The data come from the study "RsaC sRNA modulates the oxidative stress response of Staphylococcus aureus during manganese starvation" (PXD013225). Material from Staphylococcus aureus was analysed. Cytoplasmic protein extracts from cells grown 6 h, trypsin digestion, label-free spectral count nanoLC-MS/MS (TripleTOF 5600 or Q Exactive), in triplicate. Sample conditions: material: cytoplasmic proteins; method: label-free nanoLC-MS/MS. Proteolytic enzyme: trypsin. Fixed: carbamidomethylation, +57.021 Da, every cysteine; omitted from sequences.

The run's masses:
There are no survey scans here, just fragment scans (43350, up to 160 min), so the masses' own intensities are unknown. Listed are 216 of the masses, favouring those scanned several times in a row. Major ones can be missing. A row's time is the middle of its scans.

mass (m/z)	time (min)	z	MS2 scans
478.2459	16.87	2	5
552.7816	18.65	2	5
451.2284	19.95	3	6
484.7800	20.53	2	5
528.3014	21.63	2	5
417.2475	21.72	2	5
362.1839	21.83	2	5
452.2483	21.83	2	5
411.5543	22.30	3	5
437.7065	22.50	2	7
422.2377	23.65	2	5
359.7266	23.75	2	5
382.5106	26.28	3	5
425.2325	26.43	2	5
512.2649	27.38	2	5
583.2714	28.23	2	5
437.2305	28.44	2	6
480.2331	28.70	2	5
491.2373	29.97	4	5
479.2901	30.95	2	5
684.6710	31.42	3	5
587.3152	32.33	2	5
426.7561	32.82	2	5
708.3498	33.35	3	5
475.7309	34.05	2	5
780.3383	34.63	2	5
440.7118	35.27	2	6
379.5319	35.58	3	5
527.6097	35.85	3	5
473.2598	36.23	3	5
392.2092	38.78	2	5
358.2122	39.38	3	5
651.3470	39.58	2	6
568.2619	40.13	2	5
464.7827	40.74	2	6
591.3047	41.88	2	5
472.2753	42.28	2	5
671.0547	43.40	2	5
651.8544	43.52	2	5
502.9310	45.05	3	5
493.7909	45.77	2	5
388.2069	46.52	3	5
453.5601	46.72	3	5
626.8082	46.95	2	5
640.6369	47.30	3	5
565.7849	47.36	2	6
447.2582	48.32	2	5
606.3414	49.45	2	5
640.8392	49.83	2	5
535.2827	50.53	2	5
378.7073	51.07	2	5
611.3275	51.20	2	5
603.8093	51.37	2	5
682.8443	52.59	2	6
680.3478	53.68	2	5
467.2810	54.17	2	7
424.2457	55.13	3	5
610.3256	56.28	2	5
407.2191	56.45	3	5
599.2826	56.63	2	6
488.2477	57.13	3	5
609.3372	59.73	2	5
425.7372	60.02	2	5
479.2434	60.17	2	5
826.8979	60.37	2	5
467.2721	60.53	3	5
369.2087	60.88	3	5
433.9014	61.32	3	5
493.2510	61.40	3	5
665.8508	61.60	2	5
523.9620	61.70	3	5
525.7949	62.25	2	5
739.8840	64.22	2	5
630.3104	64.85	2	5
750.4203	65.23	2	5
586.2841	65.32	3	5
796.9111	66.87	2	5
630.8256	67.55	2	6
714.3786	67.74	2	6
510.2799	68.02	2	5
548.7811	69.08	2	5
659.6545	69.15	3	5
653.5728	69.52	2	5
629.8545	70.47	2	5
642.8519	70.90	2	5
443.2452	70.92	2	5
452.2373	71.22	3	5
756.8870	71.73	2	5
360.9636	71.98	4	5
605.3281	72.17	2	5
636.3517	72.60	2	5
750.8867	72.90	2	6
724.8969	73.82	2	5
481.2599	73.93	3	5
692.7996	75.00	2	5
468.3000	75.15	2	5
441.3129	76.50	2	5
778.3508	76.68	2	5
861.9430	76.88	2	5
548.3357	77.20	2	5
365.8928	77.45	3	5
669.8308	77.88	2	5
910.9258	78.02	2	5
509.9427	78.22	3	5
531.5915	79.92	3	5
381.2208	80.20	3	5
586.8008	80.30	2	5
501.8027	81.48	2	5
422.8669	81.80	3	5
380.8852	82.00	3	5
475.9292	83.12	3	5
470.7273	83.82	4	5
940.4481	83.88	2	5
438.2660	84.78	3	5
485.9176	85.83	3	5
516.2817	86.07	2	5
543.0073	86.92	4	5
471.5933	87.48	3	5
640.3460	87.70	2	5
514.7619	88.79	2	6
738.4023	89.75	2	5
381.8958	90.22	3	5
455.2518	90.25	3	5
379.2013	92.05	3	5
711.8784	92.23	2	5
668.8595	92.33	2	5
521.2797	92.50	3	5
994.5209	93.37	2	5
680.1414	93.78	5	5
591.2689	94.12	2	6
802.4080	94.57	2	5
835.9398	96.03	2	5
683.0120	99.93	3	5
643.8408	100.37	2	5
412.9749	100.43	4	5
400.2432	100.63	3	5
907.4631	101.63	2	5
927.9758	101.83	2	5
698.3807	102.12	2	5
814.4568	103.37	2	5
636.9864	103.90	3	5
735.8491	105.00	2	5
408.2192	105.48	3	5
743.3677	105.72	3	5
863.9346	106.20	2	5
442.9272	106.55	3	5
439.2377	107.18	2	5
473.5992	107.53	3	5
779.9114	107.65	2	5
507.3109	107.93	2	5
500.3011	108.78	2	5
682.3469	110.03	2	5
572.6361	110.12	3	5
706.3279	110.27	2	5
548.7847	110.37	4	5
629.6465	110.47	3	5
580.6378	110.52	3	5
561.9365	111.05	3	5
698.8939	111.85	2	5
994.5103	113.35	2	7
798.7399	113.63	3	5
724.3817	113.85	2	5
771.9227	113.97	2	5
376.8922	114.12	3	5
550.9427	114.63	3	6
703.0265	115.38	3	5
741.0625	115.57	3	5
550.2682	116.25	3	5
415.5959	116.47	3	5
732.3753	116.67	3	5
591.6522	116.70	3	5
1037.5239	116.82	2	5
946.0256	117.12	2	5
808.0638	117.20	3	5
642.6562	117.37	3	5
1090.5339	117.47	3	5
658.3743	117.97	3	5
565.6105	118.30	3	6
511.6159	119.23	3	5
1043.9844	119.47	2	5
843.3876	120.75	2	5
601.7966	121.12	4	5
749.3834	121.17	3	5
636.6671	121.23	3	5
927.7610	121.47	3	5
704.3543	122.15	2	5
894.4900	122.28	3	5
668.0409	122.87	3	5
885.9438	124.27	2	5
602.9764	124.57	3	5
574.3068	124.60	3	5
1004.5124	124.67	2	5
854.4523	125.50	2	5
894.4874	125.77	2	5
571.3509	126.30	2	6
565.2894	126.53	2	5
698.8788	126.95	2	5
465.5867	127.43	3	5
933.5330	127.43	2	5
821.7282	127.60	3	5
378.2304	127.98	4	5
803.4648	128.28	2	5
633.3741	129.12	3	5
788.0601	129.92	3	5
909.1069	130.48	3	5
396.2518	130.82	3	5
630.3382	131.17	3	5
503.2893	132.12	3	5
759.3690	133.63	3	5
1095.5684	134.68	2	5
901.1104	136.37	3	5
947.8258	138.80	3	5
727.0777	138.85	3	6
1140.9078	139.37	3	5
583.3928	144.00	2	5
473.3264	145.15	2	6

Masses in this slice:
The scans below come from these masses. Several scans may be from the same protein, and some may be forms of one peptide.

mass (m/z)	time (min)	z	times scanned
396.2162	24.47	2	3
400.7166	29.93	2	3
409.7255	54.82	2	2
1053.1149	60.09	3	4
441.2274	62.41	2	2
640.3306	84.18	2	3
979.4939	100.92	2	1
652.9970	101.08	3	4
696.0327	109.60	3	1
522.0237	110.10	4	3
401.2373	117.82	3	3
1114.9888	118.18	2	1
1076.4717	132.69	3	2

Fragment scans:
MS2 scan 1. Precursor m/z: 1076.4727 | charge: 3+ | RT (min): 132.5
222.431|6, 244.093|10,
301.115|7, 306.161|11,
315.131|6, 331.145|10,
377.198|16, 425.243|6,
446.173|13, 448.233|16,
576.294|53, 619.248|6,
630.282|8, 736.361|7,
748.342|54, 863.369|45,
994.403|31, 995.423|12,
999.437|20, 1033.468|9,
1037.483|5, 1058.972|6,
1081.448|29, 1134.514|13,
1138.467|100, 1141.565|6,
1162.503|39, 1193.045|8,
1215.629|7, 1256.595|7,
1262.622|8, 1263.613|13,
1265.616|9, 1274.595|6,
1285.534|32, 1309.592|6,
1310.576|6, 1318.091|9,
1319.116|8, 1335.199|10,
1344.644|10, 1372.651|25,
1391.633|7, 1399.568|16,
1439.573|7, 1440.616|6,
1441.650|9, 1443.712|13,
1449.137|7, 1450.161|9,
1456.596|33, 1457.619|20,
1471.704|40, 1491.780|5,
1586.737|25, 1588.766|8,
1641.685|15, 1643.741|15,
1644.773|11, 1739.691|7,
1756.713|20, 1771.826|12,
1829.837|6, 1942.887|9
Rank 1: MAQDFSYRYPLVDGQGNFGSMDGDGAAAMR
Assignment confidence: very strong
Annotated peaks:
222.431|6 (unassigned), 244.093|10 (QD internal),
301.115|7 (DGQ internal), 306.161|11 (y2),
315.131|6 (AQD internal), 331.145|10 (b3),
377.198|16 (y3), 425.243|6 (PLVD internal),
446.173|13 (b4), 448.233|16 (y4),
576.294|53 (y6), 619.248|6 (unassigned),
630.282|8 (b10 2+), 736.361|7 (b12 2+),
748.342|54 (y8), 863.369|45 (y9),
994.403|31 (y10), 995.423|12 (unassigned),
999.437|20 (b8), 1033.468|9 (y21 2+),
1037.483|5 (unassigned), 1058.972|6 (unassigned),
1081.448|29 (y11), 1134.514|13 (a9),
1138.467|100 (y12), 1141.565|6 (unassigned),
1162.503|39 (b9), 1193.045|8 (y23 2+),
1215.629|7 (unassigned), 1256.595|7 (unassigned),
1262.622|8 (unassigned), 1263.613|13 (unassigned),
1265.616|9 (unassigned), 1274.595|6 (y24 2+),
1285.534|32 (y13), 1309.592|6 (y25-NH3 2+),
1310.576|6 (unassigned), 1318.091|9 (y25 2+),
1319.116|8 (unassigned), 1335.199|10 (unassigned),
1344.644|10 (a11), 1372.651|25 (b11),
1391.633|7 (y26 2+), 1399.568|16 (y14),
1439.573|7 (y15-NH3), 1440.616|6 (y27-NH3 2+),
1441.650|9 (unassigned), 1443.712|13 (a12),
1449.137|7 (y27 2+), 1450.161|9 (unassigned),
1456.596|33 (y15), 1457.619|20 (unassigned),
1471.704|40 (b12), 1491.780|5 (unassigned),
1586.737|25 (b13), 1588.766|8 (unassigned),
1641.685|15 (y17), 1643.741|15 (b14),
1644.773|11 (unassigned), 1739.691|7 (y18-NH3),
1756.713|20 (y18), 1771.826|12 (b15),
1829.837|6 (unassigned), 1942.887|9 (b17)

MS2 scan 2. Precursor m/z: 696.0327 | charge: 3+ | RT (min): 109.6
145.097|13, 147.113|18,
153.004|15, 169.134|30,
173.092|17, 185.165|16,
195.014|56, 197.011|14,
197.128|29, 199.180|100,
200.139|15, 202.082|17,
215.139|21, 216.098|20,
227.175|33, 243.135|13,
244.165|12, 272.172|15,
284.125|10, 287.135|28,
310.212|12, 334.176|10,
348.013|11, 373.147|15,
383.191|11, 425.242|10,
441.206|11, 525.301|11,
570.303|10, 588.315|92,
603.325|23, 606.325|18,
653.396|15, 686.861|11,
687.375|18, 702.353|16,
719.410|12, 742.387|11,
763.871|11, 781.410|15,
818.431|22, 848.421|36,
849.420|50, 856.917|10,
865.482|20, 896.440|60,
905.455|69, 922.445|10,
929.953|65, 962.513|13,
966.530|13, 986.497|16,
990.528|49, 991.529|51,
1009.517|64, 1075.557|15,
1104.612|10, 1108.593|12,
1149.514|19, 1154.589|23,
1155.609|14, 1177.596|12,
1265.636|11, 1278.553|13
Rank 1: ILYGLNEQGMTPDKSYKK as its M+1 isotope
Assignment confidence: very strong
Annotated peaks:
145.097|13 (unassigned), 147.113|18 (y1),
153.004|15 (unassigned), 169.134|30 (unassigned),
173.092|17 (unassigned), 185.165|16 (unassigned),
195.014|56 (unassigned), 197.011|14 (unassigned),
197.128|29 (unassigned), 199.180|100 (a2),
200.139|15 (unassigned), 202.082|17 (unassigned),
215.139|21 (unassigned), 216.098|20 (unassigned),
227.175|33 (b2), 243.135|13 (unassigned),
244.165|12 (unassigned), 272.172|15 (unassigned),
284.125|10 (unassigned), 287.135|28 (unassigned),
310.212|12 (unassigned), 334.176|10 (LYG internal),
348.013|11 (unassigned), 373.147|15 (unassigned),
383.191|11 (unassigned), 425.242|10 (unassigned),
441.206|11 (unassigned), 525.301|11 (y4),
570.303|10 (unassigned), 588.315|92 (unassigned),
603.325|23 (unassigned), 606.325|18 (unassigned),
653.396|15 (y5), 686.861|11 (unassigned),
687.375|18 (unassigned), 702.353|16 (unassigned),
719.410|12 (unassigned), 742.387|11 (unassigned),
763.871|11 (unassigned), 781.410|15 (unassigned),
818.431|22 (unassigned), 848.421|36 (y15 2+),
849.420|50 (unassigned), 856.917|10 (unassigned),
865.482|20 (y7), 896.440|60 (unassigned),
905.455|69 (unassigned), 922.445|10 (unassigned),
929.953|65 (y16 2+), 962.513|13 (unassigned),
966.530|13 (y8), 986.497|16 (y17 2+),
990.528|49 (unassigned), 991.529|51 (unassigned),
1009.517|64 (unassigned), 1075.557|15 (unassigned),
1104.612|10 (unassigned), 1108.593|12 (unassigned),
1149.514|19 (unassigned), 1154.589|23 (y10),
1155.609|14 (unassigned), 1177.596|12 (unassigned),
1265.636|11 (unassigned), 1278.553|13 (unassigned)

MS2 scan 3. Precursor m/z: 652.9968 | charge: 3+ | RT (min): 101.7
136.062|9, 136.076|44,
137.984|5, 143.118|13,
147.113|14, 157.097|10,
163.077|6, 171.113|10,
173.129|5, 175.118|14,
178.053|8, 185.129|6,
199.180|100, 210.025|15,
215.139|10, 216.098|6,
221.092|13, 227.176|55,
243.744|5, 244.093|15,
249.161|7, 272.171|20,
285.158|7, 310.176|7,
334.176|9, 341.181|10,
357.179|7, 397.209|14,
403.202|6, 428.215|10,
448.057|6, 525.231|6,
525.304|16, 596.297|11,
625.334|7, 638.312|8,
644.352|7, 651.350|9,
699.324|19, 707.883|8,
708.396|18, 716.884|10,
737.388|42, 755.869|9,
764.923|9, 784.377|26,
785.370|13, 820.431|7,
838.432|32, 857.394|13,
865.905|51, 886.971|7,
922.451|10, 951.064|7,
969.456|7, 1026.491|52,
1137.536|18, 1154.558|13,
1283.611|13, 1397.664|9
Rank 1: ILYGLNEQGMTPDKSYK
Assignment confidence: very strong
Annotated peaks:
136.062|9 (unassigned), 136.076|44 (imm Y),
137.984|5 (unassigned), 143.118|13 (GL-CO internal),
147.113|14 (y1), 157.097|10 (unassigned),
163.077|6 (unassigned), 171.113|10 (GL internal),
173.129|5 (unassigned), 175.118|14 (unassigned),
178.053|8 (unassigned), 185.129|6 (unassigned),
199.180|100 (a2), 210.025|15 (unassigned),
215.139|10 (unassigned), 216.098|6 (NE-CO internal),
221.092|13 (YG internal), 227.176|55 (b2),
243.744|5 (unassigned), 244.093|15 (NE internal),
249.161|7 (unassigned), 272.171|20 (unassigned),
285.158|7 (GLN internal), 310.176|7 (y2),
334.176|9 (LYG internal), 341.181|10 (PDK internal),
357.179|7 (LNE internal), 397.209|14 (y3),
403.202|6 (unassigned), 428.215|10 (PDKS internal),
448.057|6 (unassigned), 525.231|6 (unassigned),
525.304|16 (y4), 596.297|11 (unassigned),
625.334|7 (unassigned), 638.312|8 (unassigned),
644.352|7 (unassigned), 651.350|9 (unassigned),
699.324|19 (y12 2+), 707.883|8 (unassigned),
708.396|18 (unassigned), 716.884|10 (unassigned),
737.388|42 (y6), 755.869|9 (y13 2+),
764.923|9 (unassigned), 784.377|26 (y14 2+),
785.370|13 (unassigned), 820.431|7 (y7-H2O),
838.432|32 (y7), 857.394|13 (y15-NH3 2+),
865.905|51 (y15 2+), 886.971|7 (unassigned),
922.451|10 (y16 2+), 951.064|7 (unassigned),
969.456|7 (unassigned), 1026.491|52 (y9),
1137.536|18 (y10-NH3), 1154.558|13 (y10),
1283.611|13 (y11), 1397.664|9 (unassigned)

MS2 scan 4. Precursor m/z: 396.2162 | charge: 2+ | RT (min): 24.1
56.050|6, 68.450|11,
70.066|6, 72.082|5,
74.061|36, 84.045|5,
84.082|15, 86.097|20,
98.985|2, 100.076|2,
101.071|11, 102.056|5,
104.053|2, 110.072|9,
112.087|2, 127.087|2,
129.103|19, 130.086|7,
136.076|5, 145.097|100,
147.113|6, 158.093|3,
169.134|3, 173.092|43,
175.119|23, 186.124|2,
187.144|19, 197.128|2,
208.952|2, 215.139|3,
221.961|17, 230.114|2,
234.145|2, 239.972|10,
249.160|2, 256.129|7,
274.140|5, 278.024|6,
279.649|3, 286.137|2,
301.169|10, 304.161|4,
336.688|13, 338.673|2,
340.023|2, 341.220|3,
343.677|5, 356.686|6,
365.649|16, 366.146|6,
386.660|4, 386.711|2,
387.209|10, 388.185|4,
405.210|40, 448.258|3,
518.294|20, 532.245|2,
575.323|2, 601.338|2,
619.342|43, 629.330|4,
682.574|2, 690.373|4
Rank 1: TATITER
Assignment confidence: very strong
Annotated peaks:
56.050|6 (unassigned), 68.450|11 (unassigned),
70.066|6 (unassigned), 72.082|5 (unassigned),
74.061|36 (a1), 84.045|5 (imm E-H2O),
84.082|15 (unassigned), 86.097|20 (imm L/I),
98.985|2 (unassigned), 100.076|2 (unassigned),
101.071|11 (unassigned), 102.056|5 (imm E),
104.053|2 (unassigned), 110.072|9 (unassigned),
112.087|2 (imm R-NH3), 127.087|2 (unassigned),
129.103|19 (unassigned), 130.086|7 (unassigned),
136.076|5 (unassigned), 145.097|100 (a2),
147.113|6 (unassigned), 158.093|3 (y1-NH3),
169.134|3 (unassigned), 173.092|43 (b2),
175.119|23 (y1), 186.124|2 (unassigned),
187.144|19 (TI-CO internal), 197.128|2 (TI-H2O internal),
208.952|2 (unassigned), 215.139|3 (TI internal),
221.961|17 (unassigned), 230.114|2 (unassigned),
234.145|2 (unassigned), 239.972|10 (unassigned),
249.160|2 (unassigned), 256.129|7 (b3-H2O),
274.140|5 (b3), 278.024|6 (unassigned),
279.649|3 (unassigned), 286.137|2 (unassigned),
301.169|10 (y5-H2O 2+), 304.161|4 (y2),
336.688|13 (y6-H2O 2+), 338.673|2 (unassigned),
340.023|2 (unassigned), 341.220|3 (unassigned),
343.677|5 (unassigned), 356.686|6 (unassigned),
365.649|16 (unassigned), 366.146|6 (unassigned),
386.660|4 (unassigned), 386.711|2 (unassigned),
387.209|10 (p-H2O 2+), 388.185|4 (y3-NH3),
405.210|40 (y3), 448.258|3 (unassigned),
518.294|20 (y4), 532.245|2 (unassigned),
575.323|2 (unassigned), 601.338|2 (unassigned),
619.342|43 (y5), 629.330|4 (unassigned),
682.574|2 (unassigned), 690.373|4 (y6)

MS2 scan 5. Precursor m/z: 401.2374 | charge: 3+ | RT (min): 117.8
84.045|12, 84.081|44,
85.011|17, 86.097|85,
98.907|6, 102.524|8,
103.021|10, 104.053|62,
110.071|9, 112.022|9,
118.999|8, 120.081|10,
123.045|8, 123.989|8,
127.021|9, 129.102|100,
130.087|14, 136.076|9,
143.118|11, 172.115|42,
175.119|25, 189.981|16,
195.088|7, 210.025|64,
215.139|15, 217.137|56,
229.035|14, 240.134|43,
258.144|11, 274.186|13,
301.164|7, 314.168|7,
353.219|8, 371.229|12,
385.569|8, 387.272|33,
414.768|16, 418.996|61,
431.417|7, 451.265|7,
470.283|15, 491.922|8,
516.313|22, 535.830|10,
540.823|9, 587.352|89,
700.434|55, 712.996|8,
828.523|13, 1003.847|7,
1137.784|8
Rank 1: MIEKIAELVR
Assignment confidence: very strong
Annotated peaks:
84.045|12 (imm E-H2O), 84.081|44 (imm K-NH3),
85.011|17 (unassigned), 86.097|85 (imm L/I),
98.907|6 (unassigned), 102.524|8 (unassigned),
103.021|10 (unassigned), 104.053|62 (imm M),
110.071|9 (unassigned), 112.022|9 (unassigned),
118.999|8 (unassigned), 120.081|10 (unassigned),
123.045|8 (unassigned), 123.989|8 (unassigned),
127.021|9 (unassigned), 129.102|100 (unassigned),
130.087|14 (unassigned), 136.076|9 (unassigned),
143.118|11 (unassigned), 172.115|42 (unassigned),
175.119|25 (y1), 189.981|16 (unassigned),
195.088|7 (unassigned), 210.025|64 (unassigned),
215.139|15 (unassigned), 217.137|56 (a2),
229.035|14 (unassigned), 240.134|43 (EK-H2O internal),
258.144|11 (EK internal), 274.186|13 (y2),
301.164|7 (unassigned), 314.168|7 (IAE internal),
353.219|8 (IEK-H2O internal), 371.229|12 (IEK internal),
385.569|8 (unassigned), 387.272|33 (y3),
414.768|16 (y7 2+), 418.996|61 (unassigned),
431.417|7 (unassigned), 451.265|7 (unassigned),
470.283|15 (y8-H2O 2+), 491.922|8 (unassigned),
516.313|22 (y4), 535.830|10 (y9 2+),
540.823|9 (unassigned), 587.352|89 (y5),
700.434|55 (y6), 712.996|8 (unassigned),
828.523|13 (y7), 1003.847|7 (unassigned),
1137.784|8 (unassigned)

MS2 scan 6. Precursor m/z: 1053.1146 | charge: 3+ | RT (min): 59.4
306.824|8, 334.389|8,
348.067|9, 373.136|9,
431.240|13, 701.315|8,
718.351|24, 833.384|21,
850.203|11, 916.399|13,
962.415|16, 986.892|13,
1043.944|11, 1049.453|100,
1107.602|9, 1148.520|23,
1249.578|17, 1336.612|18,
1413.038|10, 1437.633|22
Rank 1: VKEDAEDETNEDEQSTSTVSEDGTEQQR as its M+1 isotope
Assignment confidence: strong
Annotated peaks:
306.824|8 (unassigned), 334.389|8 (unassigned),
348.067|9 (unassigned), 373.136|9 (DEQ internal),
431.240|13 (y3), 701.315|8 (y6-NH3),
718.351|24 (y6), 833.384|21 (y7),
850.203|11 (unassigned), 916.399|13 (b8),
962.415|16 (y8), 986.892|13 (unassigned),
1043.944|11 (unassigned), 1049.453|100 (y9),
1107.602|9 (unassigned), 1148.520|23 (y10),
1249.578|17 (y11), 1336.612|18 (y12),
1413.038|10 (unassigned), 1437.633|22 (y13)

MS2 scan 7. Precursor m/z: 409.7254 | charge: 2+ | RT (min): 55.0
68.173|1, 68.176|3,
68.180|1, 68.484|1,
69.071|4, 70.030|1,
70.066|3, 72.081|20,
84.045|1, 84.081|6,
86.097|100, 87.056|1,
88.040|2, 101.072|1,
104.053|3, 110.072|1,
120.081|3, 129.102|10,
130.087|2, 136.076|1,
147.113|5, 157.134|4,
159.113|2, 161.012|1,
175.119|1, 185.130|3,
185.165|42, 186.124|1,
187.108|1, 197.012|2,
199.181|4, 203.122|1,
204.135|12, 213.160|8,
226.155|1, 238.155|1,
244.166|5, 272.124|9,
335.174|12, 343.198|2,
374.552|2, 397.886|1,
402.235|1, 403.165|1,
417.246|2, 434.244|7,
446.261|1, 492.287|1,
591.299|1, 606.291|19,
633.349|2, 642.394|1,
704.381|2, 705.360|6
Rank 1: IVGDVMGK
Assignment confidence: very strong
Annotated peaks:
68.173|1 (unassigned), 68.176|3 (unassigned),
68.180|1 (unassigned), 68.484|1 (unassigned),
69.071|4 (unassigned), 70.030|1 (unassigned),
70.066|3 (unassigned), 72.081|20 (imm V),
84.045|1 (unassigned), 84.081|6 (imm K-NH3),
86.097|100 (imm L/I), 87.056|1 (unassigned),
88.040|2 (imm D), 101.072|1 (unassigned),
104.053|3 (imm M), 110.072|1 (unassigned),
120.081|3 (unassigned), 129.102|10 (y1-H2O),
130.087|2 (y1-NH3), 136.076|1 (unassigned),
147.113|5 (y1), 157.134|4 (unassigned),
159.113|2 (unassigned), 161.012|1 (unassigned),
175.119|1 (unassigned), 185.130|3 (unassigned),
185.165|42 (a2), 186.124|1 (y2-H2O),
187.108|1 (y2-NH3), 197.012|2 (unassigned),
199.181|4 (unassigned), 203.122|1 (unassigned),
204.135|12 (y2), 213.160|8 (b2),
226.155|1 (unassigned), 238.155|1 (unassigned),
244.166|5 (unassigned), 272.124|9 (VGD internal),
335.174|12 (y3), 343.198|2 (unassigned),
374.552|2 (unassigned), 397.886|1 (unassigned),
402.235|1 (unassigned), 403.165|1 (GDVM internal),
417.246|2 (unassigned), 434.244|7 (y4),
446.261|1 (unassigned), 492.287|1 (unassigned),
591.299|1 (unassigned), 606.291|19 (y6),
633.349|2 (unassigned), 642.394|1 (unassigned),
704.381|2 (unassigned), 705.360|6 (y7)

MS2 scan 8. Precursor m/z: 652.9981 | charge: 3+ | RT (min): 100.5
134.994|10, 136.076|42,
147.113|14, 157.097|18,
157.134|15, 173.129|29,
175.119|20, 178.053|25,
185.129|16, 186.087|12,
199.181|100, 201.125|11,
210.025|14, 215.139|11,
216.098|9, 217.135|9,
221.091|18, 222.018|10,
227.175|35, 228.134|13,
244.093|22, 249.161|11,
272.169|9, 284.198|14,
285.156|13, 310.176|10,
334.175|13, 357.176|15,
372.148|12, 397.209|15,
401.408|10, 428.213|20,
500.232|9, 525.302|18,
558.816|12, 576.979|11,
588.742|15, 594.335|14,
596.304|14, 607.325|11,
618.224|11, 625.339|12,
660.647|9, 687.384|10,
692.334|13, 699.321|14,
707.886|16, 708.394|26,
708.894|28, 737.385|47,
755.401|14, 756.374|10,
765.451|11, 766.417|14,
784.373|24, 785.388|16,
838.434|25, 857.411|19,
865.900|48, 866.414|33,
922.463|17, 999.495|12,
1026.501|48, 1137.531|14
Same precursor as scan 3. The peaks in common include scan 3's y3, y4, y6, y7, y9, y12 2+, y14 2+ and y15 2+.
Rank 1: ILYGLNEQGMTPDKSYK
Assignment confidence: very strong
Annotated peaks:
134.994|10 (unassigned), 136.076|42 (imm Y),
147.113|14 (y1), 157.097|18 (unassigned),
157.134|15 (unassigned), 173.129|29 (unassigned),
175.119|20 (unassigned), 178.053|25 (unassigned),
185.129|16 (unassigned), 186.087|12 (unassigned),
199.181|100 (a2), 201.125|11 (unassigned),
210.025|14 (unassigned), 215.139|11 (unassigned),
216.098|9 (unassigned), 217.135|9 (unassigned),
221.091|18 (unassigned), 222.018|10 (unassigned),
227.175|35 (b2), 228.134|13 (unassigned),
244.093|22 (unassigned), 249.161|11 (unassigned),
272.169|9 (unassigned), 284.198|14 (unassigned),
285.156|13 (GLN internal), 310.176|10 (y2),
334.175|13 (LYG internal), 357.176|15 (LNE internal),
372.148|12 (unassigned), 397.209|15 (y3),
401.408|10 (unassigned), 428.213|20 (PDKS internal),
500.232|9 (unassigned), 525.302|18 (y4),
558.816|12 (unassigned), 576.979|11 (unassigned),
588.742|15 (unassigned), 594.335|14 (unassigned),
596.304|14 (unassigned), 607.325|11 (unassigned),
618.224|11 (unassigned), 625.339|12 (unassigned),
660.647|9 (unassigned), 687.384|10 (unassigned),
692.334|13 (unassigned), 699.321|14 (y12 2+),
707.886|16 (unassigned), 708.394|26 (unassigned),
708.894|28 (unassigned), 737.385|47 (y6),
755.401|14 (unassigned), 756.374|10 (unassigned),
765.451|11 (unassigned), 766.417|14 (unassigned),
784.373|24 (y14 2+), 785.388|16 (unassigned),
838.434|25 (y7), 857.411|19 (unassigned),
865.900|48 (y15 2+), 866.414|33 (unassigned),
922.463|17 (unassigned), 999.495|12 (unassigned),
1026.501|48 (y9), 1137.531|14 (y10-NH3)

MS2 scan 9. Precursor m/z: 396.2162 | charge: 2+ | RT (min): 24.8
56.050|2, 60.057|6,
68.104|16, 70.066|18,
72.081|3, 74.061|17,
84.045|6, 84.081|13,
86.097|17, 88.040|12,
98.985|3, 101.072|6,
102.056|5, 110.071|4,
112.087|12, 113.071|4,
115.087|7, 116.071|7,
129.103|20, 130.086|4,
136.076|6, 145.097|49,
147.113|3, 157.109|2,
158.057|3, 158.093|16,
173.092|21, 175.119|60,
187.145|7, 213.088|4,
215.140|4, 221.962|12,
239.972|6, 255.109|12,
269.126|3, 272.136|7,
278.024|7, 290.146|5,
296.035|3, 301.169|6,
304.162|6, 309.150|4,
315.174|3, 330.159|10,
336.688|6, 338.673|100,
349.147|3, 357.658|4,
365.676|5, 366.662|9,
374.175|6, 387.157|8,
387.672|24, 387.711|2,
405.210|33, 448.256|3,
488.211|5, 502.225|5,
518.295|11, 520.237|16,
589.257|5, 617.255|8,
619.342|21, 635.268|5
The same precursor as scan 4. The peaks in common include scan 4's b2, y1, y2, y3, y4 and y5.
Rank 1: TATITER
Assignment confidence: very strong
Annotated peaks:
56.050|2 (unassigned), 60.057|6 (unassigned),
68.104|16 (unassigned), 70.066|18 (unassigned),
72.081|3 (unassigned), 74.061|17 (a1),
84.045|6 (imm E-H2O), 84.081|13 (unassigned),
86.097|17 (imm L/I), 88.040|12 (unassigned),
98.985|3 (unassigned), 101.072|6 (unassigned),
102.056|5 (imm E), 110.071|4 (unassigned),
112.087|12 (imm R-NH3), 113.071|4 (unassigned),
115.087|7 (unassigned), 116.071|7 (unassigned),
129.103|20 (unassigned), 130.086|4 (unassigned),
136.076|6 (unassigned), 145.097|49 (a2),
147.113|3 (unassigned), 157.109|2 (y1-H2O),
158.057|3 (unassigned), 158.093|16 (y1-NH3),
173.092|21 (b2), 175.119|60 (y1),
187.145|7 (unassigned), 213.088|4 (unassigned),
215.140|4 (unassigned), 221.962|12 (unassigned),
239.972|6 (unassigned), 255.109|12 (unassigned),
269.126|3 (unassigned), 272.136|7 (unassigned),
278.024|7 (unassigned), 290.146|5 (unassigned),
296.035|3 (unassigned), 301.169|6 (y5-H2O 2+),
304.162|6 (y2), 309.150|4 (unassigned),
315.174|3 (unassigned), 330.159|10 (unassigned),
336.688|6 (y6-H2O 2+), 338.673|100 (unassigned),
349.147|3 (unassigned), 357.658|4 (unassigned),
365.676|5 (unassigned), 366.662|9 (unassigned),
374.175|6 (unassigned), 387.157|8 (unassigned),
387.672|24 (unassigned), 387.711|2 (unassigned),
405.210|33 (y3), 448.256|3 (unassigned),
488.211|5 (unassigned), 502.225|5 (unassigned),
518.295|11 (y4), 520.237|16 (unassigned),
589.257|5 (unassigned), 617.255|8 (unassigned),
619.342|21 (y5), 635.268|5 (unassigned)

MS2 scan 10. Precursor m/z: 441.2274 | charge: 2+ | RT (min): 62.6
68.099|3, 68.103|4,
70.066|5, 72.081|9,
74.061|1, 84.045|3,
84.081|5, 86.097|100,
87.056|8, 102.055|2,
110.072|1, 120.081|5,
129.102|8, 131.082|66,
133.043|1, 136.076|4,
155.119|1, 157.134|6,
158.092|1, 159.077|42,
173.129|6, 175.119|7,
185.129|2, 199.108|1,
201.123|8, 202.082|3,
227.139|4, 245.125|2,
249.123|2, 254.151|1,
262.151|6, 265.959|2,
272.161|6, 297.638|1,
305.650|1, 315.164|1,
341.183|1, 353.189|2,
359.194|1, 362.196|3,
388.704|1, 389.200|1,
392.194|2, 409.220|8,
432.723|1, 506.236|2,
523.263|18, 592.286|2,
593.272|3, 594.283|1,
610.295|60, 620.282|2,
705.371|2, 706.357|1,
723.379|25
Rank 1: SALSNFSR
Assignment confidence: very strong
Annotated peaks:
68.099|3 (unassigned), 68.103|4 (unassigned),
70.066|5 (unassigned), 72.081|9 (unassigned),
74.061|1 (unassigned), 84.045|3 (unassigned),
84.081|5 (unassigned), 86.097|100 (imm L/I),
87.056|8 (imm N), 102.055|2 (unassigned),
110.072|1 (unassigned), 120.081|5 (imm F),
129.102|8 (unassigned), 131.082|66 (a2),
133.043|1 (unassigned), 136.076|4 (unassigned),
155.119|1 (unassigned), 157.134|6 (AL-CO internal),
158.092|1 (y1-NH3), 159.077|42 (b2),
173.129|6 (LS-CO internal), 175.119|7 (y1),
185.129|2 (AL internal), 199.108|1 (unassigned),
201.123|8 (LS internal), 202.082|3 (SN internal),
227.139|4 (unassigned), 245.125|2 (y2-NH3),
249.123|2 (unassigned), 254.151|1 (b3-H2O),
262.151|6 (y2), 265.959|2 (unassigned),
272.161|6 (b3), 297.638|1 (unassigned),
305.650|1 (y5 2+), 315.164|1 (LSN internal),
341.183|1 (b4-H2O), 353.189|2 (y6-H2O 2+),
359.194|1 (b4), 362.196|3 (y6 2+),
388.704|1 (y7-H2O 2+), 389.200|1 (y7-NH3 2+),
392.194|2 (y3-NH3), 409.220|8 (y3),
432.723|1 (unassigned), 506.236|2 (y4-NH3),
523.263|18 (y4), 592.286|2 (y5-H2O),
593.272|3 (y5-NH3), 594.283|1 (unassigned),
610.295|60 (y5), 620.282|2 (unassigned),
705.371|2 (y6-H2O), 706.357|1 (y6-NH3),
723.379|25 (y6)

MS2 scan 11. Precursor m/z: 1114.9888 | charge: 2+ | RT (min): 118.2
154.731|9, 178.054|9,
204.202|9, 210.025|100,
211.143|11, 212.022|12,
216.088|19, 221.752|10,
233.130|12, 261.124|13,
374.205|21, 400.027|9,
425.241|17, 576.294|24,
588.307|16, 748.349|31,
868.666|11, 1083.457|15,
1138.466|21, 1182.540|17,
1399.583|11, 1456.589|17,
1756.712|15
Against scan 1, the neutral mass is about 998.43 Da lighter. Shared peaks include that scan's y6, y8, y12, y14, y15 and y18. Moved by the same mass: scan 1's b13 to 588.307 (b5 here).
Rank 1: YPLVDGQGNFGSMDGDGAAAMR
Assignment confidence: strong
Annotated peaks:
154.731|9 (unassigned), 178.054|9 (unassigned),
204.202|9 (unassigned), 210.025|100 (unassigned),
211.143|11 (unassigned), 212.022|12 (unassigned),
216.088|19 (unassigned), 221.752|10 (unassigned),
233.130|12 (a2), 261.124|13 (b2),
374.205|21 (b3), 400.027|9 (unassigned),
425.241|17 (PLVD internal), 576.294|24 (y6),
588.307|16 (b5), 748.349|31 (y8),
868.666|11 (unassigned), 1083.457|15 (unassigned),
1138.466|21 (y12), 1182.540|17 (unassigned),
1399.583|11 (y14), 1456.589|17 (y15),
1756.712|15 (y18)

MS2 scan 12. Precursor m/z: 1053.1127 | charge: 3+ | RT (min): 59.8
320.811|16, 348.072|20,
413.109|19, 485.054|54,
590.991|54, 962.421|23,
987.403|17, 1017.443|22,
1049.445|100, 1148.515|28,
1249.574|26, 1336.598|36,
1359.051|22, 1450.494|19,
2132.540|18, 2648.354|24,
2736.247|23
Rank 1: VKEDAEDETNEDEQSTSTVSEDGTEQQR as its M+1 isotope
Assignment confidence: weak
Annotated peaks:
320.811|16 (unassigned), 348.072|20 (unassigned),
413.109|19 (unassigned), 485.054|54 (unassigned),
590.991|54 (unassigned), 962.421|23 (y8),
987.403|17 (unassigned), 1017.443|22 (b9),
1049.445|100 (y9), 1148.515|28 (y10),
1249.574|26 (y11), 1336.598|36 (y12),
1359.051|22 (unassigned), 1450.494|19 (unassigned),
2132.540|18 (unassigned), 2648.354|24 (unassigned),
2736.247|23 (unassigned)

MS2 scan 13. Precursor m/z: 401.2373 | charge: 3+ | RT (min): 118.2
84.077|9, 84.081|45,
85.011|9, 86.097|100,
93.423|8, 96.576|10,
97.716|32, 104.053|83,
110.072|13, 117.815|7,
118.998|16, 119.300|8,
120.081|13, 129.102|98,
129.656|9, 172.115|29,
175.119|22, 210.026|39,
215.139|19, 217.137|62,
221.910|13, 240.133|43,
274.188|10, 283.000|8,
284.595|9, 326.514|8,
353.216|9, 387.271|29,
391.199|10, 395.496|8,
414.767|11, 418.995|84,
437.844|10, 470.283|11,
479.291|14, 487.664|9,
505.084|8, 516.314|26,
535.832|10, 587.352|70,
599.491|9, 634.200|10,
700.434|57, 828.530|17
The same precursor as scan 5 and at about the same time. The peaks in common include that scan's y2, y3, y4, y5, y6, y7, y7 2+ and y9 2+.
Rank 1: MIEKIAELVR
Assignment confidence: very strong
Annotated peaks:
84.077|9 (unassigned), 84.081|45 (imm K-NH3),
85.011|9 (unassigned), 86.097|100 (imm L/I),
93.423|8 (unassigned), 96.576|10 (unassigned),
97.716|32 (unassigned), 104.053|83 (imm M),
110.072|13 (unassigned), 117.815|7 (unassigned),
118.998|16 (unassigned), 119.300|8 (unassigned),
120.081|13 (unassigned), 129.102|98 (unassigned),
129.656|9 (unassigned), 172.115|29 (unassigned),
175.119|22 (y1), 210.026|39 (unassigned),
215.139|19 (unassigned), 217.137|62 (a2),
221.910|13 (unassigned), 240.133|43 (unassigned),
274.188|10 (y2), 283.000|8 (unassigned),
284.595|9 (unassigned), 326.514|8 (unassigned),
353.216|9 (unassigned), 387.271|29 (y3),
391.199|10 (unassigned), 395.496|8 (unassigned),
414.767|11 (y7 2+), 418.995|84 (unassigned),
437.844|10 (unassigned), 470.283|11 (y8-H2O 2+),
479.291|14 (y8 2+), 487.664|9 (unassigned),
505.084|8 (unassigned), 516.314|26 (y4),
535.832|10 (y9 2+), 587.352|70 (y5),
599.491|9 (unassigned), 634.200|10 (unassigned),
700.434|57 (y6), 828.530|17 (y7)

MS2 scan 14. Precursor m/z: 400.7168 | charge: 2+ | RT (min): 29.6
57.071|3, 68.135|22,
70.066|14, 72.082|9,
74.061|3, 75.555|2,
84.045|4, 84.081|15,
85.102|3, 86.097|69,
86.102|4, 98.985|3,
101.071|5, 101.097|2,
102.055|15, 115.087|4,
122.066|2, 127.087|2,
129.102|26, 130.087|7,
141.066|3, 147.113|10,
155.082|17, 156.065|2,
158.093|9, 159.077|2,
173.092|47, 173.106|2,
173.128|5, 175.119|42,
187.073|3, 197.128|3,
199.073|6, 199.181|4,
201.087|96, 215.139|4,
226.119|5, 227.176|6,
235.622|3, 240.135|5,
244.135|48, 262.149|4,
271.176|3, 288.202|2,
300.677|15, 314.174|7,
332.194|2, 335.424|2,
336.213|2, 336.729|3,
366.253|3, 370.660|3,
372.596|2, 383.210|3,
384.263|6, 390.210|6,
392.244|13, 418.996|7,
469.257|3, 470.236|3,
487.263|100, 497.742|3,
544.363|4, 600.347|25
Rank 1: AELPQSR
Assignment confidence: very strong
Annotated peaks:
57.071|3 (unassigned), 68.135|22 (unassigned),
70.066|14 (imm P), 72.082|9 (unassigned),
74.061|3 (unassigned), 75.555|2 (unassigned),
84.045|4 (imm E-H2O), 84.081|15 (unassigned),
85.102|3 (unassigned), 86.097|69 (imm L/I),
86.102|4 (unassigned), 98.985|3 (unassigned),
101.071|5 (imm Q), 101.097|2 (unassigned),
102.055|15 (imm E), 115.087|4 (unassigned),
122.066|2 (unassigned), 127.087|2 (unassigned),
129.102|26 (unassigned), 130.087|7 (unassigned),
141.066|3 (unassigned), 147.113|10 (unassigned),
155.082|17 (unassigned), 156.065|2 (unassigned),
158.093|9 (y1-NH3), 159.077|2 (unassigned),
173.092|47 (a2), 173.106|2 (unassigned),
173.128|5 (unassigned), 175.119|42 (y1),
187.073|3 (unassigned), 197.128|3 (unassigned),
199.073|6 (unassigned), 199.181|4 (unassigned),
201.087|96 (b2), 215.139|4 (unassigned),
226.119|5 (PQ internal), 227.176|6 (unassigned),
235.622|3 (y4-NH3 2+), 240.135|5 (unassigned),
244.135|48 (y4 2+), 262.149|4 (y2),
271.176|3 (unassigned), 288.202|2 (unassigned),
300.677|15 (y5 2+), 314.174|7 (b3),
332.194|2 (unassigned), 335.424|2 (unassigned),
336.213|2 (unassigned), 336.729|3 (unassigned),
366.253|3 (unassigned), 370.660|3 (unassigned),
372.596|2 (unassigned), 383.210|3 (unassigned),
384.263|6 (unassigned), 390.210|6 (y3),
392.244|13 (unassigned), 418.996|7 (unassigned),
469.257|3 (y4-H2O), 470.236|3 (y4-NH3),
487.263|100 (y4), 497.742|3 (unassigned),
544.363|4 (unassigned), 600.347|25 (y5)

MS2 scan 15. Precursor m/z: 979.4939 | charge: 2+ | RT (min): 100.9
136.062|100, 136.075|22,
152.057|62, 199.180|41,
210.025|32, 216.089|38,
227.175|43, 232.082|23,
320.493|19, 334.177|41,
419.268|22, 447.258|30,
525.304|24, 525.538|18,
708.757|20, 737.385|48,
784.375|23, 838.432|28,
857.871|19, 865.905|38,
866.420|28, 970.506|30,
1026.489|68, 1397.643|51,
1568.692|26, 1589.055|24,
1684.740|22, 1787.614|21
Rank 1: ILYGLNEQGMTPDKSYK as its M+1 isotope
Assignment confidence: very strong
Annotated peaks:
136.062|100 (unassigned), 136.075|22 (imm Y),
152.057|62 (unassigned), 199.180|41 (a2),
210.025|32 (unassigned), 216.089|38 (unassigned),
227.175|43 (b2), 232.082|23 (unassigned),
320.493|19 (unassigned), 334.177|41 (LYG internal),
419.268|22 (a4), 447.258|30 (b4),
525.304|24 (y4), 525.538|18 (unassigned),
708.757|20 (unassigned), 737.385|48 (y6),
784.375|23 (y14 2+), 838.432|28 (y7),
857.871|19 (unassigned), 865.905|38 (y15 2+),
866.420|28 (unassigned), 970.506|30 (b9-H2O),
1026.489|68 (y9), 1397.643|51 (y12),
1568.692|26 (unassigned), 1589.055|24 (unassigned),
1684.740|22 (unassigned), 1787.614|21 (unassigned)

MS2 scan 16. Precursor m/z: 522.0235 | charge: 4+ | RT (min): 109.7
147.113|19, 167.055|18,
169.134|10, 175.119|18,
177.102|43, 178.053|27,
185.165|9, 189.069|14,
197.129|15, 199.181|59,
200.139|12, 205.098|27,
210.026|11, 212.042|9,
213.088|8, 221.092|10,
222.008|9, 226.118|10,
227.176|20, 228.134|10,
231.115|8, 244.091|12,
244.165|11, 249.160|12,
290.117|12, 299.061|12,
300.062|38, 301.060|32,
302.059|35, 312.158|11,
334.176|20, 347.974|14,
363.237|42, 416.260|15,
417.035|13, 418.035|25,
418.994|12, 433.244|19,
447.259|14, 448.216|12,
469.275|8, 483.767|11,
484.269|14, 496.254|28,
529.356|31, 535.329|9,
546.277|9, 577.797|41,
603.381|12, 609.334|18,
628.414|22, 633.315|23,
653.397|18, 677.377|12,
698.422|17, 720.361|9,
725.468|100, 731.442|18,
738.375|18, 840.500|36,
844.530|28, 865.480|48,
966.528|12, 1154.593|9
Against scan 8, the neutral mass is about 128.09 Da heavier. The peaks in common include that scan's b2 and y1. Shifted by that mass: that scan's y4 to 653.397 (y5 here), y6 to 865.480 (y7 here), y7 to 966.528 (y8 here), y9 to 1154.593 (y10 here).
Rank 1: ILYGLNEQGMTPDKSYKK
Assignment confidence: strong
Annotated peaks:
147.113|19 (y1), 167.055|18 (unassigned),
169.134|10 (unassigned), 175.119|18 (unassigned),
177.102|43 (unassigned), 178.053|27 (unassigned),
185.165|9 (unassigned), 189.069|14 (unassigned),
197.129|15 (unassigned), 199.181|59 (a2),
200.139|12 (unassigned), 205.098|27 (unassigned),
210.026|11 (unassigned), 212.042|9 (unassigned),
213.088|8 (unassigned), 221.092|10 (unassigned),
222.008|9 (unassigned), 226.118|10 (unassigned),
227.176|20 (b2), 228.134|10 (unassigned),
231.115|8 (unassigned), 244.091|12 (unassigned),
244.165|11 (unassigned), 249.160|12 (unassigned),
290.117|12 (GMT internal), 299.061|12 (unassigned),
300.062|38 (unassigned), 301.060|32 (unassigned),
302.059|35 (unassigned), 312.158|11 (unassigned),
334.176|20 (LYG internal), 347.974|14 (unassigned),
363.237|42 (unassigned), 416.260|15 (unassigned),
417.035|13 (unassigned), 418.035|25 (unassigned),
418.994|12 (unassigned), 433.244|19 (y7 2+),
447.259|14 (b4), 448.216|12 (YGLN internal),
469.275|8 (unassigned), 483.767|11 (y8 2+),
484.269|14 (unassigned), 496.254|28 (unassigned),
529.356|31 (unassigned), 535.329|9 (unassigned),
546.277|9 (unassigned), 577.797|41 (y10 2+),
603.381|12 (unassigned), 609.334|18 (unassigned),
628.414|22 (unassigned), 633.315|23 (y11-NH3 2+),
653.397|18 (y5), 677.377|12 (unassigned),
698.422|17 (unassigned), 720.361|9 (unassigned),
725.468|100 (unassigned), 731.442|18 (unassigned),
738.375|18 (unassigned), 840.500|36 (unassigned),
844.530|28 (unassigned), 865.480|48 (y7),
966.528|12 (y8), 1154.593|9 (y10)

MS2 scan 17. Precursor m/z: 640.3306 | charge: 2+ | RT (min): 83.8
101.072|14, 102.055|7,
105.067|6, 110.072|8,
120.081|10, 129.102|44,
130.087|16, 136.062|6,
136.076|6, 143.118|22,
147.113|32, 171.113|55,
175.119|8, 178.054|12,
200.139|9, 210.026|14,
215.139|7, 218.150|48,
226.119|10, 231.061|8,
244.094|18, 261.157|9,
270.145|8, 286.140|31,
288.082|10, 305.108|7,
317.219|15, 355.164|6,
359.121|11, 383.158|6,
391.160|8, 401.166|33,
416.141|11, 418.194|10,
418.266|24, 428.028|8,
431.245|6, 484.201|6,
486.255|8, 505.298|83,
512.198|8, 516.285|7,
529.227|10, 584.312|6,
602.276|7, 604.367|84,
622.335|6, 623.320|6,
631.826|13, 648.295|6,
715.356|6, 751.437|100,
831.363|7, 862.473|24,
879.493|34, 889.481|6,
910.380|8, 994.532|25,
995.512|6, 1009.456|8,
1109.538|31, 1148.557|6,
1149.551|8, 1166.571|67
Rank 1: LGDDQFVSTVAK
Assignment confidence: very strong
Annotated peaks:
101.072|14 (imm Q), 102.055|7 (unassigned),
105.067|6 (unassigned), 110.072|8 (unassigned),
120.081|10 (imm F), 129.102|44 (y1-H2O),
130.087|16 (y1-NH3), 136.062|6 (unassigned),
136.076|6 (unassigned), 143.118|22 (a2),
147.113|32 (y1), 171.113|55 (b2),
175.119|8 (unassigned), 178.054|12 (unassigned),
200.139|9 (y2-H2O), 210.026|14 (unassigned),
215.139|7 (unassigned), 218.150|48 (y2),
226.119|10 (unassigned), 231.061|8 (DD internal),
244.094|18 (DQ internal), 261.157|9 (unassigned),
270.145|8 (unassigned), 286.140|31 (b3),
288.082|10 (GDD internal), 305.108|7 (unassigned),
317.219|15 (y3), 355.164|6 (unassigned),
359.121|11 (DDQ internal), 383.158|6 (b4-H2O),
391.160|8 (DQF internal), 401.166|33 (b4),
416.141|11 (GDDQ internal), 418.194|10 (unassigned),
418.266|24 (y4), 428.028|8 (unassigned),
431.245|6 (y8-H2O 2+), 484.201|6 (unassigned),
486.255|8 (unassigned), 505.298|83 (y5),
512.198|8 (b5-NH3), 516.285|7 (unassigned),
529.227|10 (b5), 584.312|6 (unassigned),
602.276|7 (unassigned), 604.367|84 (y6),
622.335|6 (unassigned), 623.320|6 (unassigned),
631.826|13 (unassigned), 648.295|6 (unassigned),
715.356|6 (unassigned), 751.437|100 (y7),
831.363|7 (unassigned), 862.473|24 (y8-NH3),
879.493|34 (y8), 889.481|6 (unassigned),
910.380|8 (unassigned), 994.532|25 (unassigned),
995.512|6 (unassigned), 1009.456|8 (unassigned),
1109.538|31 (y10), 1148.557|6 (y11-H2O),
1149.551|8 (y11-NH3), 1166.571|67 (y11)

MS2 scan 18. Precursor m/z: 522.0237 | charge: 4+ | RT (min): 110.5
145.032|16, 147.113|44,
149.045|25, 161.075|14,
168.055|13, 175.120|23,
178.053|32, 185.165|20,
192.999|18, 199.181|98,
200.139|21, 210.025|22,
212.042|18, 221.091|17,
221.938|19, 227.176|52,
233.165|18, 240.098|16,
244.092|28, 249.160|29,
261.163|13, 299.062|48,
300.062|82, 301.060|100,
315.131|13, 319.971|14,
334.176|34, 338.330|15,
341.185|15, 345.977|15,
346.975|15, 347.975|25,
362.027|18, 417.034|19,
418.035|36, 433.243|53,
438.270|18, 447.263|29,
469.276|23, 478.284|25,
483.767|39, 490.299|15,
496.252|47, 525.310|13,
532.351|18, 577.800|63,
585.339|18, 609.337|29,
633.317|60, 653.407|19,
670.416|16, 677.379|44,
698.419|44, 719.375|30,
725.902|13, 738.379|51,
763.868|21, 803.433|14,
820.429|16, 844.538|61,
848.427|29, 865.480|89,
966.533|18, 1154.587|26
The same precursor as scan 16. Recurring here: scan 16's y1, y5, y7, y7 2+, y8, y8 2+, y10 and y10 2+.
Rank 1: ILYGLNEQGMTPDKSYKK
Assignment confidence: very strong
Annotated peaks:
145.032|16 (unassigned), 147.113|44 (y1),
149.045|25 (unassigned), 161.075|14 (unassigned),
168.055|13 (unassigned), 175.120|23 (unassigned),
178.053|32 (unassigned), 185.165|20 (unassigned),
192.999|18 (unassigned), 199.181|98 (a2),
200.139|21 (unassigned), 210.025|22 (unassigned),
212.042|18 (unassigned), 221.091|17 (unassigned),
221.938|19 (unassigned), 227.176|52 (b2),
233.165|18 (unassigned), 240.098|16 (unassigned),
244.092|28 (unassigned), 249.160|29 (unassigned),
261.163|13 (unassigned), 299.062|48 (unassigned),
300.062|82 (unassigned), 301.060|100 (unassigned),
315.131|13 (EQG internal), 319.971|14 (unassigned),
334.176|34 (LYG internal), 338.330|15 (unassigned),
341.185|15 (PDK internal), 345.977|15 (unassigned),
346.975|15 (unassigned), 347.975|25 (unassigned),
362.027|18 (unassigned), 417.034|19 (unassigned),
418.035|36 (unassigned), 433.243|53 (y7 2+),
438.270|18 (y3), 447.263|29 (b4),
469.276|23 (unassigned), 478.284|25 (unassigned),
483.767|39 (y8 2+), 490.299|15 (unassigned),
496.252|47 (unassigned), 525.310|13 (y4),
532.351|18 (unassigned), 577.800|63 (y10 2+),
585.339|18 (unassigned), 609.337|29 (unassigned),
633.317|60 (y11-NH3 2+), 653.407|19 (y5),
670.416|16 (unassigned), 677.379|44 (unassigned),
698.419|44 (unassigned), 719.375|30 (PDKSYK internal),
725.902|13 (unassigned), 738.379|51 (unassigned),
763.868|21 (unassigned), 803.433|14 (b7),
820.429|16 (unassigned), 844.538|61 (unassigned),
848.427|29 (y15 2+), 865.480|89 (y7),
966.533|18 (y8), 1154.587|26 (y10)

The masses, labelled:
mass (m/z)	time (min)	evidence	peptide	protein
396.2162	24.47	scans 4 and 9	TATITER	gyrA
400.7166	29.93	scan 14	AELPQSR	gyrA
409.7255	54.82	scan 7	IVGDVMGK	gyrA
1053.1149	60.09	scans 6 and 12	VKEDAEDETNEDEQSTSTVSEDGTEQQR as its M+1 isotope	gyrA
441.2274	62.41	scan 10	SALSNFSR	gyrA
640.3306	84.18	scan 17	LGDDQFVSTVAK	gyrA
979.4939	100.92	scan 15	ILYGLNEQGMTPDKSYK as its M+1 isotope	gyrA
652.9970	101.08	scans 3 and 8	ILYGLNEQGMTPDKSYK	gyrA
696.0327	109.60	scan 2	ILYGLNEQGMTPDKSYKK as its M+1 isotope	gyrA
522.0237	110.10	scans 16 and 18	ILYGLNEQGMTPDKSYKK	gyrA
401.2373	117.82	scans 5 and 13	MIEKIAELVR	gyrA
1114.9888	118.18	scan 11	YPLVDGQGNFGSMDGDGAAAMR	gyrA
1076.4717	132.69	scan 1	MAQDFSYRYPLVDGQGNFGSMDGDGAAAMR	gyrA

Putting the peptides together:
- Scans 1, 2, 3, 4, 5, 6, 7, 8, 9, 10, 11, 13, 14, 15, 16, 17 and 18: 11 peptides of DNA gyrase subunit A (gyrA, P20831). These scans cover residues 2-8, 49-66, 70-77, 93-122, 273-282, 627-634, 744-750 and 798-837 of its 889 residues. Scan 12 may belong here too.